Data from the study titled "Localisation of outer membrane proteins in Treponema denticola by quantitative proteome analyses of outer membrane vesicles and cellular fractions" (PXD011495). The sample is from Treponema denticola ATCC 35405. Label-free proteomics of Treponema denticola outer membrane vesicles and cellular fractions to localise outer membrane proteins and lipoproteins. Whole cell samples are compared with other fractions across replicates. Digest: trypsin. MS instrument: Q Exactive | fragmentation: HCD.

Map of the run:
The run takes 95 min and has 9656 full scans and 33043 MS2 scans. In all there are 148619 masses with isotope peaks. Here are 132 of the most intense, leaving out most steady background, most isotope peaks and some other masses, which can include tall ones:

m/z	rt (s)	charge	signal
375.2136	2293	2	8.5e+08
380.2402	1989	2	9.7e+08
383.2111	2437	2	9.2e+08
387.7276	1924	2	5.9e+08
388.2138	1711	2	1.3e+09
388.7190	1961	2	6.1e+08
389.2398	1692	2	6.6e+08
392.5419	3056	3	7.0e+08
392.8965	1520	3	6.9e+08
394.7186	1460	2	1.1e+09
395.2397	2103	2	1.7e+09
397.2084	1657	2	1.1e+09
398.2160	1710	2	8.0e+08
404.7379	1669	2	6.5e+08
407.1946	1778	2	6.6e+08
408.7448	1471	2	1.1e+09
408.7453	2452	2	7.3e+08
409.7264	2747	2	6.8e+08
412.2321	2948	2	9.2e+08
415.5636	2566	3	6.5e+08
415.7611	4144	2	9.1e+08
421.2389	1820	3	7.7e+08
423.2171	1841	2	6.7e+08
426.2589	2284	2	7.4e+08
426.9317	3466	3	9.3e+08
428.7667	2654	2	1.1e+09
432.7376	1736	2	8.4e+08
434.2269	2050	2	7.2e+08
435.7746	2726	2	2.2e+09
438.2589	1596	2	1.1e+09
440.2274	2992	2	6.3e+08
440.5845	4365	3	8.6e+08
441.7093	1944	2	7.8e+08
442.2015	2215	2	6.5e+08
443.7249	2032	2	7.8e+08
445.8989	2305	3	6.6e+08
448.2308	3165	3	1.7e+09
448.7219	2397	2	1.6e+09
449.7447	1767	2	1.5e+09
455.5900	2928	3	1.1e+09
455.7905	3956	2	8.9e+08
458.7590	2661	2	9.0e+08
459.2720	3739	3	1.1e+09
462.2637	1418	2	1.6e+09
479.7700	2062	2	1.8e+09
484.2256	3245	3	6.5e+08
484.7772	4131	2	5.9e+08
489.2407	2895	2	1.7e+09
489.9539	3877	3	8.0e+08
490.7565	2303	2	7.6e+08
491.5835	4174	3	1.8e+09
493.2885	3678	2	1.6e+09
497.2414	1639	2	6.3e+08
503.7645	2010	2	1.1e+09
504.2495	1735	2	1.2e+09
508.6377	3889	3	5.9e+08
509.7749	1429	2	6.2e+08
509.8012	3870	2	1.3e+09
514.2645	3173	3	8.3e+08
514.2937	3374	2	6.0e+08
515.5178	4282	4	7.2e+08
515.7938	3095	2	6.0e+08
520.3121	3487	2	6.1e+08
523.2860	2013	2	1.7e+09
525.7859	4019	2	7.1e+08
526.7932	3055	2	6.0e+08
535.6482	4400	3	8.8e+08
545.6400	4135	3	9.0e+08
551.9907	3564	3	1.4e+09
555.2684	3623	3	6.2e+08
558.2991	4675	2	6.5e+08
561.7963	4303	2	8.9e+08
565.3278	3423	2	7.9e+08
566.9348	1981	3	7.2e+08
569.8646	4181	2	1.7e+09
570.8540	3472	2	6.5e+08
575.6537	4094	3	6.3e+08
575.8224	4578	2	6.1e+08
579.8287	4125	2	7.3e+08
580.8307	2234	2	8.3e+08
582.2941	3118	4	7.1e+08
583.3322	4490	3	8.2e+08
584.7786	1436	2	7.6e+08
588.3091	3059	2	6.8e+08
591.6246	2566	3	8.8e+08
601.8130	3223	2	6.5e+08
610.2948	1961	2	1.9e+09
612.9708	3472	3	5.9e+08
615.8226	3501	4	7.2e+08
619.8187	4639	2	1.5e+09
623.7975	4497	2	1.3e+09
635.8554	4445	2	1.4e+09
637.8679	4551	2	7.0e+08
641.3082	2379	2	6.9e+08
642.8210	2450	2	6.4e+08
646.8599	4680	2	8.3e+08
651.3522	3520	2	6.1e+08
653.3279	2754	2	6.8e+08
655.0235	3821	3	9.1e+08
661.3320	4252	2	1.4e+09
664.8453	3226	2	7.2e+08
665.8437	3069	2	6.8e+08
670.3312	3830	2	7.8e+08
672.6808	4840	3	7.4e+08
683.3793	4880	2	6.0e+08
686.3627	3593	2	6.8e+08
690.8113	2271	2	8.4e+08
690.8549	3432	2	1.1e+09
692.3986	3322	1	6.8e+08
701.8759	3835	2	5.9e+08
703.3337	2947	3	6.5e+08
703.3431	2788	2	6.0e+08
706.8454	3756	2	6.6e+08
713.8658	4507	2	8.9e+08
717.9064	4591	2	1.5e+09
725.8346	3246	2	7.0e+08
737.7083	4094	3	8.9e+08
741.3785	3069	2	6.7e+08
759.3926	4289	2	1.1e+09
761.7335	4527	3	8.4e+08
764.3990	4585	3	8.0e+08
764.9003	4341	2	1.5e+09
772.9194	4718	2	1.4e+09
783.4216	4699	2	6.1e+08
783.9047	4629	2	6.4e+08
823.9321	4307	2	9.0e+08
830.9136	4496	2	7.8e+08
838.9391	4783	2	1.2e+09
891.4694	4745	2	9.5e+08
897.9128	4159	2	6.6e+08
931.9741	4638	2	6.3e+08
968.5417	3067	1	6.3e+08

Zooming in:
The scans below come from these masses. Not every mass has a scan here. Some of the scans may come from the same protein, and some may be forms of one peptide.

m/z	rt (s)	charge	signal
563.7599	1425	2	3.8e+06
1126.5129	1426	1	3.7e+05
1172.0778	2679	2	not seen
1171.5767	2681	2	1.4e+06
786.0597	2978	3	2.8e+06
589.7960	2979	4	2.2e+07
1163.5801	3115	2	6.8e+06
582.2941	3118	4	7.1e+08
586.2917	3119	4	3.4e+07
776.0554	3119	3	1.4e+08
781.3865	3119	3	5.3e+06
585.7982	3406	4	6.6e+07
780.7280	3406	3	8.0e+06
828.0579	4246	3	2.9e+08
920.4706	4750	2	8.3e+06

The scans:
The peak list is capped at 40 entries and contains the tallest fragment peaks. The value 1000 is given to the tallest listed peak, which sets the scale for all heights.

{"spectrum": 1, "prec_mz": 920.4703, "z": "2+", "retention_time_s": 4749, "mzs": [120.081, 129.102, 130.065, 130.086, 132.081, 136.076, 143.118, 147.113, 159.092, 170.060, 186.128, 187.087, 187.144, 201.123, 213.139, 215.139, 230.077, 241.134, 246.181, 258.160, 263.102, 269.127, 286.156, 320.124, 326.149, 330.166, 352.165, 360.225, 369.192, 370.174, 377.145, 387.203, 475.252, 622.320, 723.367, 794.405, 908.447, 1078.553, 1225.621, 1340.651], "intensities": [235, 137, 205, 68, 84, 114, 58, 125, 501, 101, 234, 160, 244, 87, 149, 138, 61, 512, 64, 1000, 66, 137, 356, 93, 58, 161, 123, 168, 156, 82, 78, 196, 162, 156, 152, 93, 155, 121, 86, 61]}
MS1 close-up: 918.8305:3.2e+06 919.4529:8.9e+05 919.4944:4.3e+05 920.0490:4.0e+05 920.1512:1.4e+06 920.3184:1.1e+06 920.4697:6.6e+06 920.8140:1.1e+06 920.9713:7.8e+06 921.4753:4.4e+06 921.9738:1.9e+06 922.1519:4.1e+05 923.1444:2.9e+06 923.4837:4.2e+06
What it could be:
  WVTLDFGINATFDNVK: 99%
Protein: Major outer sheath protein (TDE_0405, F7IWF6)
Marked peaks: 120.081 [immonium F], 129.102 [y_1-H2O+], 130.086 [y_1-NH3+], 147.113 [y_1+], 159.092 [immonium W], 187.144 [internal-TL-CO], 201.123 [internal-VT], 215.139 [internal-TL], 230.077 [internal-DN], 246.181 [y_2+], 258.160 [a_2+], 263.102 [internal-DF], 286.156 [b_2+], 320.124 [internal-DFG], 330.166 [internal-TLD], 360.225 [y_3+], 369.192 [b_3-H2O+], 377.145 [internal-FDN], 387.203 [b_3+], 475.252 [y_4+], 622.320 [y_5+], 723.367 [y_6+], 794.405 [y_7+], 908.447 [y_8+], 1078.553 [y_10+], 1225.621 [y_11+], 1340.651 [y_12+]

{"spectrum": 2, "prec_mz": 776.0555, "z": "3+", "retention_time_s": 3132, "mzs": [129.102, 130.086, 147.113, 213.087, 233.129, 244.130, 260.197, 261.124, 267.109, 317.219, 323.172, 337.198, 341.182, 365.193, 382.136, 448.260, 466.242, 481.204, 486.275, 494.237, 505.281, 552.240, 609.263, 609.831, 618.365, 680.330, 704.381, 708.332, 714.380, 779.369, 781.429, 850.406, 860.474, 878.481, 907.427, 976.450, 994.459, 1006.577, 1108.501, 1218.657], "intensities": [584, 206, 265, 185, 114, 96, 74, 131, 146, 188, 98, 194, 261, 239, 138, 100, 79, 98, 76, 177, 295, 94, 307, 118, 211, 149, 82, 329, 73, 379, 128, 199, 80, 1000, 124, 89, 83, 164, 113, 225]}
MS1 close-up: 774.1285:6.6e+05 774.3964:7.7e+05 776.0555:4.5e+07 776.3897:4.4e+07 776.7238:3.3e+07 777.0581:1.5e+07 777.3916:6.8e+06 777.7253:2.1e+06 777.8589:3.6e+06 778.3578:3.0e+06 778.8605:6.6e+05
What it could be:
  AGVHEDVAAGSNPDKPYLGMGLK: 99%
Protein: Major outer sheath protein (TDE_0405, F7IWF6)
Marked peaks: 129.102 [y_1-H2O+], 130.086 [y_1-NH3+], 147.113 [y_1+], 213.087 [internal-PD], 233.129 [internal-PY-CO], 244.130 [internal-DK], 260.197 [y_2+], 261.124 [internal-PY], 267.109 [internal-HE], 317.219 [y_3+], 337.198 [a_4+], 341.182 [internal-PDK], 365.193 [b_4+], 382.136 [internal-HED], 448.260 [y_4+], 466.242 [a_5+], 481.204 [internal-VHED], 494.237 [b_5+], 505.281 [y_5+], 609.263 [b_6+], 609.831 [y_11++], 618.365 [y_6+], 708.332 [b_7+], 714.380 [internal-PDKPYL], 779.369 [b_8+], 781.429 [y_7+], 850.406 [b_9+], 878.481 [y_8+], 907.427 [b_10+], 976.450 [b_11-H2O+], 994.459 [b_11+], 1006.577 [y_9+], 1108.501 [b_12+], 1218.657 [y_11+]

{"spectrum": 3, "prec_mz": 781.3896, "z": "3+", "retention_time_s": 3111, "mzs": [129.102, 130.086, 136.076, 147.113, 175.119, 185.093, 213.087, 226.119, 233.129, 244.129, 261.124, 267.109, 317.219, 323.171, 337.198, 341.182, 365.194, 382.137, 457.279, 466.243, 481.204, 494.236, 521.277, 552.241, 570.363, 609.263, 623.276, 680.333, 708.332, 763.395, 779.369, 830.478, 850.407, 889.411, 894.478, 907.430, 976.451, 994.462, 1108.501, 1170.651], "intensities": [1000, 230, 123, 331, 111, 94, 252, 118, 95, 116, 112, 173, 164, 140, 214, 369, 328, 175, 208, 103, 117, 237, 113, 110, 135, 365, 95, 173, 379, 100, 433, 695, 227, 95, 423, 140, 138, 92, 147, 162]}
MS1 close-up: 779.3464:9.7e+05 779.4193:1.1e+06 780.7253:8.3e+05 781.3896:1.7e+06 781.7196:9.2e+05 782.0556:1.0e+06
Compared with scan 2, the neutral mass is about 16.00 Da heavier. The peaks in common include scan 2's b_7+, b_8+, b_9+, b_10+, b_11+, b_12+, y_1+ and y_3+. Moved by the same mass: scan 2's y_5+ to 521.277, y_8+ to 894.478.
What it could be:
  AGVHEDVAAGSNPDKPYLGM[Oxidation]GLK: 99%
Protein: Major outer sheath protein (TDE_0405, F7IWF6)
Marked peaks: 129.102 [y_1-H2O+], 130.086 [y_1-NH3+], 136.076 [immonium Y], 147.113 [y_1+], 185.093 [internal-PD-CO], 213.087 [internal-PD], 233.129 [internal-PY-CO], 244.129 [internal-DK], 261.124 [internal-PY], 267.109 [internal-HE], 317.219 [y_3+], 337.198 [a_4+], 341.182 [internal-PDK], 365.194 [b_4+], 382.137 [internal-HED], 457.279 [y_5-CH4SO+], 466.243 [a_5+], 481.204 [internal-VHED], 494.236 [b_5+], 521.277 [y_5+], 570.363 [y_6-CH4SO+], 609.263 [b_6+], 680.333 [a_7+], 708.332 [b_7+], 779.369 [b_8+], 830.478 [y_8-CH4SO+], 850.407 [b_9+], 889.411 [b_10-H2O+], 894.478 [y_8+], 907.430 [b_10+], 976.451 [b_11-H2O+], 994.462 [b_11+], 1108.501 [b_12+], 1170.651 [y_11-CH4SO+]

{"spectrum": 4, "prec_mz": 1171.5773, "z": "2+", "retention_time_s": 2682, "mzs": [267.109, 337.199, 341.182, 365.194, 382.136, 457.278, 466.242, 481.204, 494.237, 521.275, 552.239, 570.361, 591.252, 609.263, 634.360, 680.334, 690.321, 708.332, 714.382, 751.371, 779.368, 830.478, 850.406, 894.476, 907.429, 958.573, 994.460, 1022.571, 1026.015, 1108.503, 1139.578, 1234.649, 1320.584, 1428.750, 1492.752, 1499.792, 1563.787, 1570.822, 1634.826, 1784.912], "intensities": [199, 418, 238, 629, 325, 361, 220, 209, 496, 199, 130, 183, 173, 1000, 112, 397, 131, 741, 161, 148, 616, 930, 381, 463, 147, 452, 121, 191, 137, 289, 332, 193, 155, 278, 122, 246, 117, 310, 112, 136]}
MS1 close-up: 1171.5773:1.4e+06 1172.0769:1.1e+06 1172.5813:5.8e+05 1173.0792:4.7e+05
Same neutral mass as scan 3, at another charge, but 7 min earlier. Shared peaks include that scan's b_7+, b_8+, b_9+, b_10+, b_11+, b_12+, y_5+ and y_8+.
What it could be:
  AGVHEDVAAGSNPDKPYLGM[Oxidation]GLK: 99%
Protein: Major outer sheath protein (TDE_0405, F7IWF6)
Marked peaks: 267.109 [internal-HE], 337.199 [a_4+], 341.182 [internal-PDK], 365.194 [b_4+], 382.136 [internal-HED], 457.278 [y_5-CH4SO+], 466.242 [a_5+], 481.204 [internal-VHED], 494.237 [b_5+], 521.275 [y_5+], 570.361 [y_6-CH4SO+], 591.252 [b_6-H2O+], 609.263 [b_6+], 634.360 [y_6+], 680.334 [a_7+], 690.321 [b_7-H2O+], 708.332 [b_7+], 714.382 [internal-PDKPYL], 751.371 [a_8+], 779.368 [b_8+], 830.478 [y_8-CH4SO+], 850.406 [b_9+], 894.476 [y_8+], 907.429 [b_10+], 958.573 [y_9-CH4SO+], 994.460 [b_11+], 1022.571 [y_9+], 1108.503 [b_12+], 1139.578 [precursor-CH4SO++], 1234.649 [y_11+], 1320.584 [b_14+], 1428.750 [y_14-CH4SO+], 1492.752 [y_14+], 1499.792 [y_15-CH4SO+], 1563.787 [y_15+], 1570.822 [y_16-CH4SO+], 1634.826 [y_16+], 1784.912 [y_18-CH4SO+]

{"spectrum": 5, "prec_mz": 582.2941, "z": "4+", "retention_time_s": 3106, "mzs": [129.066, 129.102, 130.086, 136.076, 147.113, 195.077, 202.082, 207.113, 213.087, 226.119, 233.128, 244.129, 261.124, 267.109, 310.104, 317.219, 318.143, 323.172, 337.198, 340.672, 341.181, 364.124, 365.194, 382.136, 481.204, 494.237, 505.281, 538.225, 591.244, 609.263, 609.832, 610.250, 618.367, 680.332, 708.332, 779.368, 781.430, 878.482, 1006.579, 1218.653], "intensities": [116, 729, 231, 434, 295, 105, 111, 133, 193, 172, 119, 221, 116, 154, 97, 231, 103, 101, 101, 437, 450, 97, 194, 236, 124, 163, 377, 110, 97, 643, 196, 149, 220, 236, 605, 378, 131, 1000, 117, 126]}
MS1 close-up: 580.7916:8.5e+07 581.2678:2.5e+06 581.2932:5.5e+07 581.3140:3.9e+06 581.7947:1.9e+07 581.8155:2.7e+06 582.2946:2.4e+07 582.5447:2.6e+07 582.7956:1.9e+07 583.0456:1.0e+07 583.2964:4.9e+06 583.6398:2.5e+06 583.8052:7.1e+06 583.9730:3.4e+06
The same neutral mass as scan 2, at another charge and at about the same time. Recurring here: that scan's y_3+, y_5+, y_6+, y_7+, y_8+, y_9+, y_11+ and y_11++.
What it could be:
  AGVHEDVAAGSNPDKPYLGMGLK: 99%
Protein: Major outer sheath protein (TDE_0405, F7IWF6)
Marked peaks: 129.066 [b_2+], 129.102 [y_1-H2O+], 130.086 [y_1-NH3+], 136.076 [immonium Y], 147.113 [y_1+], 202.082 [internal-SN], 213.087 [internal-PD], 233.128 [internal-PY-CO], 244.129 [internal-DK], 261.124 [internal-PY], 267.109 [internal-HE], 317.219 [y_3+], 337.198 [a_4+], 341.181 [internal-PDK], 364.124 [internal-HED-H2O], 365.194 [b_4+], 382.136 [internal-HED], 481.204 [internal-VHED], 494.237 [b_5+], 505.281 [y_5+], 609.263 [b_6+], 609.832 [y_11++], 618.367 [y_6+], 680.332 [a_7+], 708.332 [b_7+], 779.368 [b_8+], 781.430 [y_7+], 878.482 [y_8+], 1006.579 [y_9+], 1218.653 [y_11+]

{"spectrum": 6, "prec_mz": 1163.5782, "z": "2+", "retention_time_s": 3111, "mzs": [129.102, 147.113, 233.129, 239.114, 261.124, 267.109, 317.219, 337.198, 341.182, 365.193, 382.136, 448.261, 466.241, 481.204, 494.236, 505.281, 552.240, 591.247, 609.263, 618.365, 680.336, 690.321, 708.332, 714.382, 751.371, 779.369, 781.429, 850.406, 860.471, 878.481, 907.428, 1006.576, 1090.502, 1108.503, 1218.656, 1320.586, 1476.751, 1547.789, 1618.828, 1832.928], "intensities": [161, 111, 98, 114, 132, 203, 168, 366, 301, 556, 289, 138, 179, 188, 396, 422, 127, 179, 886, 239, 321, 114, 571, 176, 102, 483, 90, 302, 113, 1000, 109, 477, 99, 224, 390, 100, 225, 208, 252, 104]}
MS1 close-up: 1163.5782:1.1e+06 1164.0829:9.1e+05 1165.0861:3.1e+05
The same neutral mass as scan 2, at another charge and at about the same time. Recurring here: that scan's y_3+, y_4+, y_5+, y_6+, y_7+, y_8+, y_9+ and y_11+.
What it could be:
  AGVHEDVAAGSNPDKPYLGMGLK: 99%
Protein: Major outer sheath protein (TDE_0405, F7IWF6)
Marked peaks: 129.102 [y_1-H2O+], 147.113 [y_1+], 233.129 [internal-PY-CO], 239.114 [internal-HE-CO], 261.124 [internal-PY], 267.109 [internal-HE], 317.219 [y_3+], 337.198 [a_4+], 341.182 [internal-PDK], 365.193 [b_4+], 382.136 [internal-HED], 448.261 [y_4+], 466.241 [a_5+], 481.204 [internal-VHED], 494.236 [b_5+], 505.281 [y_5+], 591.247 [b_6-H2O+], 609.263 [b_6+], 618.365 [y_6+], 680.336 [a_7+], 690.321 [b_7-H2O+], 708.332 [b_7+], 714.382 [internal-PDKPYL], 751.371 [a_8+], 779.369 [b_8+], 781.429 [y_7+], 850.406 [b_9+], 878.481 [y_8+], 907.428 [b_10+], 1006.576 [y_9+], 1090.502 [b_12-H2O+], 1108.503 [b_12+], 1218.656 [y_11+], 1320.586 [b_14+], 1476.751 [y_14+], 1547.789 [y_15+], 1618.828 [y_16+], 1832.928 [y_18+]

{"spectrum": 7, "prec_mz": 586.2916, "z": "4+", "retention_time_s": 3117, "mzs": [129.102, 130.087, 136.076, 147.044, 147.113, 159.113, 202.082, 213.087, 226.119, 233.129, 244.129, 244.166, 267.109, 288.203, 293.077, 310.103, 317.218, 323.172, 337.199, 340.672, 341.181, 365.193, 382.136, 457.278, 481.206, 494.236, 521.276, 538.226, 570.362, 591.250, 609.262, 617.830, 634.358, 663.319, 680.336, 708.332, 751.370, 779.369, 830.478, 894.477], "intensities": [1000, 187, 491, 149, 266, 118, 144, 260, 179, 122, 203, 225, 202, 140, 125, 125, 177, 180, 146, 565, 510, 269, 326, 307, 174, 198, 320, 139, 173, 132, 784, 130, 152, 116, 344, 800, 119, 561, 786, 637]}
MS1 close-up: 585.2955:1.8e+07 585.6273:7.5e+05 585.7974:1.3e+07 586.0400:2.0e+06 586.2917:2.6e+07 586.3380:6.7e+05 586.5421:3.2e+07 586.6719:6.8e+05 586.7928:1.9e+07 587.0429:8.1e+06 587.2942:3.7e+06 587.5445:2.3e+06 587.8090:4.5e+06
Same neutral mass as scan 4, in a different charge state, but 7 min later. The peaks in common include that scan's b_4+, b_5+, b_6+, b_7+, b_8+, y_5+, y_6+ and y_8+.
What it could be:
  AGVHEDVAAGSNPDKPYLGM[Oxidation]GLK: 99%
Protein: Major outer sheath protein (TDE_0405, F7IWF6)
Marked peaks: 129.102 [y_1-H2O+], 130.087 [y_1-NH3+], 136.076 [immonium Y], 147.113 [y_1+], 159.113 [y_3++], 202.082 [internal-SN], 213.087 [internal-PD], 244.129 [internal-DK], 267.109 [internal-HE], 317.218 [y_3+], 337.199 [a_4+], 341.181 [internal-PDK], 365.193 [b_4+], 382.136 [internal-HED], 457.278 [y_5-CH4SO+], 481.206 [internal-VHED], 494.236 [b_5+], 521.276 [y_5+], 570.362 [y_6-CH4SO+], 591.250 [b_6-H2O+], 609.262 [b_6+], 617.830 [y_11++], 634.358 [y_6+], 680.336 [a_7+], 708.332 [b_7+], 751.370 [a_8+], 779.369 [b_8+], 830.478 [y_8-CH4SO+], 894.477 [y_8+]

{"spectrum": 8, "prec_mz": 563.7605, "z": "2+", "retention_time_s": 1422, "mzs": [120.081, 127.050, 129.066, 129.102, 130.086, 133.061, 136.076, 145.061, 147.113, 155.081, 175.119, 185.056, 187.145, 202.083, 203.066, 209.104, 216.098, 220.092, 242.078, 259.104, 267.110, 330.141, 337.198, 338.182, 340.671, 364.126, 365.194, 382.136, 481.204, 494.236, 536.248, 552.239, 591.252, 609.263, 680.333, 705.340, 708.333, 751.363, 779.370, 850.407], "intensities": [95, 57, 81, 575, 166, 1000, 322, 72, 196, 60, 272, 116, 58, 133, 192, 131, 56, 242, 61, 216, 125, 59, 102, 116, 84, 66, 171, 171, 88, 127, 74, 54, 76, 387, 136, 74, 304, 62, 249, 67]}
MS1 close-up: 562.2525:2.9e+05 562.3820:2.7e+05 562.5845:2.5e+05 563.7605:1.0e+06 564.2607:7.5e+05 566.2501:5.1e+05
Against scan 6, the neutral mass is about 1199.64 Da lighter. Recurring here: scan 6's b_4+, b_5+, b_6+, b_7+, b_8+ and b_9+.
What it could be:
  AGVHEDVAAGSN: 99%
Protein: Major outer sheath protein (TDE_0405, F7IWF6)
Marked peaks: 127.050 [internal-GS-H2O], 129.066 [b_2+], 133.061 [y_1+], 145.061 [internal-GS], 202.083 [y_2-H2O+], 203.066 [y_2-NH3+], 216.098 [internal-AGS], 220.092 [y_2+], 259.104 [y_3-H2O+], 267.110 [internal-HE], 330.141 [y_4-H2O+], 337.198 [a_4+], 364.126 [internal-HED-H2O], 365.194 [b_4+], 382.136 [internal-HED], 481.204 [internal-VHED], 494.236 [b_5+], 591.252 [b_6-H2O+], 609.263 [b_6+], 680.333 [a_7+], 708.333 [b_7+], 779.370 [b_8+], 850.407 [b_9+]

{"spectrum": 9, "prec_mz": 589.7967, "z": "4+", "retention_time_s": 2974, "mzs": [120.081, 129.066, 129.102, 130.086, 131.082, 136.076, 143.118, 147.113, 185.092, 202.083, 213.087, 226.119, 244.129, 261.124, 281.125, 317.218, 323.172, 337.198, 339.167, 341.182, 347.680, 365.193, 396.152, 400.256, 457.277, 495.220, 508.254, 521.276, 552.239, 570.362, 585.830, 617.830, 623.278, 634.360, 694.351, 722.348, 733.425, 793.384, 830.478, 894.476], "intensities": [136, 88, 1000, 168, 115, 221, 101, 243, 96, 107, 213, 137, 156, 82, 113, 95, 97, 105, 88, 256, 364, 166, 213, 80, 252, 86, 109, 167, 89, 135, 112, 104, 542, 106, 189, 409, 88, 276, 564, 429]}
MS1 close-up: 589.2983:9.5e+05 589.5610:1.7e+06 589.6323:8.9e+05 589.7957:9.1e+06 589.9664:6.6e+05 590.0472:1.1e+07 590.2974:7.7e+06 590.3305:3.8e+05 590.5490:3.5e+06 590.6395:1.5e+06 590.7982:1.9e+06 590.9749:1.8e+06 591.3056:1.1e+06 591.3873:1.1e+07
Against scan 3, the neutral mass is about 14.01 Da heavier. Recurring here: scan 3's b_4+, y_1+, y_3+, y_5+ and y_8+. Moved by the same mass: that scan's b_5+ to 508.254, b_6+ to 623.278, b_7+ to 722.348, b_8+ to 793.384.
What it could be:
  AGVHE[Methyl]DVAAGSNPDKPYLGM[Oxidation]GLK: 85%
Protein: Major outer sheath protein (TDE_0405, F7IWF6)
Marked peaks: 129.066 [b_2+], 129.102 [y_1-H2O+], 130.086 [y_1-NH3+], 136.076 [immonium Y], 147.113 [y_1+], 317.218 [y_3+], 337.198 [a_4+], 341.182 [internal-PDK], 365.193 [b_4+], 396.152 [internal-HE[Methyl]D], 400.256 [y_4-CH4SO+], 457.277 [y_5-CH4SO+], 495.220 [internal-VHE[Methyl]D], 508.254 [b_5+], 521.276 [y_5+], 570.362 [y_6-CH4SO+], 585.830 [y_11-CH4SO++], 617.830 [y_11++], 623.278 [b_6+], 634.360 [y_6+], 694.351 [a_7+], 722.348 [b_7+], 733.425 [y_7-CH4SO+], 793.384 [b_8+], 830.478 [y_8-CH4SO+], 894.476 [y_8+]

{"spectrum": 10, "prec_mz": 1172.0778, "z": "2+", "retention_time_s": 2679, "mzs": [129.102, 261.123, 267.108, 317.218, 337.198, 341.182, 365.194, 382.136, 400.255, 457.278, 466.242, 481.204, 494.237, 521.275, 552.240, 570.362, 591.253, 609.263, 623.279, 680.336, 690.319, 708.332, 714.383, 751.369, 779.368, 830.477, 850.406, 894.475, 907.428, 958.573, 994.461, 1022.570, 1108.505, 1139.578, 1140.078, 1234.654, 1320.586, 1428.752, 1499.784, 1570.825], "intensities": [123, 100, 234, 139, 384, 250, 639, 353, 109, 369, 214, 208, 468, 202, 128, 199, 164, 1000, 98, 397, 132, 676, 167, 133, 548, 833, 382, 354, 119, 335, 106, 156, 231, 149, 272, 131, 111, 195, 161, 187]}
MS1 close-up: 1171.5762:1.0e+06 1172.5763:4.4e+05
What it could be:
  AGVHEDVAAGSNPDKPYLGM[Oxidation]GLK at M+1: 99%
Protein: Major outer sheath protein (TDE_0405, F7IWF6)
Marked peaks: 129.102 [y_1-H2O+], 261.123 [internal-PY], 267.108 [internal-HE], 317.218 [y_3+], 337.198 [a_4+], 341.182 [internal-PDK], 365.194 [b_4+], 382.136 [internal-HED], 400.255 [y_4-CH4SO+], 457.278 [y_5-CH4SO+], 466.242 [a_5+], 481.204 [internal-VHED], 494.237 [b_5+], 521.275 [y_5+], 570.362 [y_6-CH4SO+], 591.253 [b_6-H2O+], 609.263 [b_6+], 680.336 [a_7+], 690.319 [b_7-H2O+], 708.332 [b_7+], 714.383 [internal-PDKPYL], 751.369 [a_8+], 779.368 [b_8+], 830.477 [y_8-CH4SO+], 850.406 [b_9+], 894.475 [y_8+], 907.428 [b_10+], 958.573 [y_9-CH4SO+], 994.461 [b_11+], 1022.570 [y_9+], 1108.505 [b_12+], 1139.578 [precursor-CH4SO++], 1140.078 [precursor-CH4SO++ iso1], 1234.654 [y_11+], 1320.586 [b_14+], 1428.752 [y_14-CH4SO+], 1499.784 [y_15-CH4SO+], 1570.825 [y_16-CH4SO+]

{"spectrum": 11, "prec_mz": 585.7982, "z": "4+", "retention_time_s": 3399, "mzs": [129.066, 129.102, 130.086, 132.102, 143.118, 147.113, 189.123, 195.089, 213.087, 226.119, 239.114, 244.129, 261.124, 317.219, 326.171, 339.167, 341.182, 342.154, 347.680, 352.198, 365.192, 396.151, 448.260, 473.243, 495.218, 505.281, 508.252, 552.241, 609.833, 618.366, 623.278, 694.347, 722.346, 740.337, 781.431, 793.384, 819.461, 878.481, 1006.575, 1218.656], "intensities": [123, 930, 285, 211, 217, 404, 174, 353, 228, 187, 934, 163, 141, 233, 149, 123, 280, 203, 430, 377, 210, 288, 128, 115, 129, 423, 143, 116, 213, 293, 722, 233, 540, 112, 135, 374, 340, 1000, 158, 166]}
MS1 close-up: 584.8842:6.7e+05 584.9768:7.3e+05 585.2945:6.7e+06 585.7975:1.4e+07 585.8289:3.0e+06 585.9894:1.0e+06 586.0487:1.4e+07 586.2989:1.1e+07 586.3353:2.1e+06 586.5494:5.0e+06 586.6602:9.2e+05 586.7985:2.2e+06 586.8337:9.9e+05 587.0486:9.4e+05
Compared with scan 5, the neutral mass is about 14.02 Da heavier. The peaks in common include that scan's y_3+, y_5+, y_6+, y_7+, y_8+, y_9+, y_11+ and y_11++. Shifted by that mass: scan 5's b_5+ to 508.252, b_6+ to 623.278, b_7+ to 722.346, b_8+ to 793.384.
What it could be:
  AGVHE[Methyl]DVAAGSNPDKPYLGMGLK: 85%
Protein: Major outer sheath protein (TDE_0405, F7IWF6)
Marked peaks: 129.066 [b_2+], 129.102 [y_1-H2O+], 130.086 [y_1-NH3+], 147.113 [y_1+], 213.087 [internal-PD], 244.129 [internal-DK], 261.124 [internal-PY], 317.219 [y_3+], 341.182 [internal-PDK], 365.192 [b_4+], 396.151 [internal-HE[Methyl]D], 448.260 [y_4+], 495.218 [internal-VHE[Methyl]D], 505.281 [y_5+], 508.252 [b_5+], 609.833 [y_11++], 618.366 [y_6+], 623.278 [b_6+], 722.346 [b_7+], 781.431 [y_7+], 793.384 [b_8+], 878.481 [y_8+], 1006.575 [y_9+], 1218.656 [y_11+]

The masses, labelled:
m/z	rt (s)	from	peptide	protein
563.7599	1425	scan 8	AGVHEDVAAGSN	Major outer sheath protein (F7IWF6)
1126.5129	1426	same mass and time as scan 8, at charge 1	AGVHEDVAAGSN	Major outer sheath protein (F7IWF6)
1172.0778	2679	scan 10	AGVHEDVAAGSNPDKPYLGM[Oxidation]GLK at M+1	Major outer sheath protein (F7IWF6)
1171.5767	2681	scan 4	AGVHEDVAAGSNPDKPYLGM[Oxidation]GLK	Major outer sheath protein (F7IWF6)
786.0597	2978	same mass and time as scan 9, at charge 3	AGVHE[Methyl]DVAAGSNPDKPYLGM[Oxidation]GLK	Major outer sheath protein (F7IWF6)
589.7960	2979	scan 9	AGVHE[Methyl]DVAAGSNPDKPYLGM[Oxidation]GLK	Major outer sheath protein (F7IWF6)
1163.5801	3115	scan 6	AGVHEDVAAGSNPDKPYLGMGLK	Major outer sheath protein (F7IWF6)
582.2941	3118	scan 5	AGVHEDVAAGSNPDKPYLGMGLK	Major outer sheath protein (F7IWF6)
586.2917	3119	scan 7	AGVHEDVAAGSNPDKPYLGM[Oxidation]GLK	Major outer sheath protein (F7IWF6)
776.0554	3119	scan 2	AGVHEDVAAGSNPDKPYLGMGLK	Major outer sheath protein (F7IWF6)
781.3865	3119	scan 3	AGVHEDVAAGSNPDKPYLGM[Oxidation]GLK	Major outer sheath protein (F7IWF6)
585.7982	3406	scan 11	AGVHE[Methyl]DVAAGSNPDKPYLGMGLK	Major outer sheath protein (F7IWF6)
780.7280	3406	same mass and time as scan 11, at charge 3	AGVHE[Methyl]DVAAGSNPDKPYLGMGLK	Major outer sheath protein (F7IWF6)
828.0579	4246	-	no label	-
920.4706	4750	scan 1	WVTLDFGINATFDNVK	Major outer sheath protein (F7IWF6)

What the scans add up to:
- Scans 1, 2, 3, 4, 5, 6, 7, 8, 9, 10 and 11: 3 peptides of Major outer sheath protein (TDE_0405, F7IWF6). These scans cover residues 289-304 and 309-331 of its 543 residues.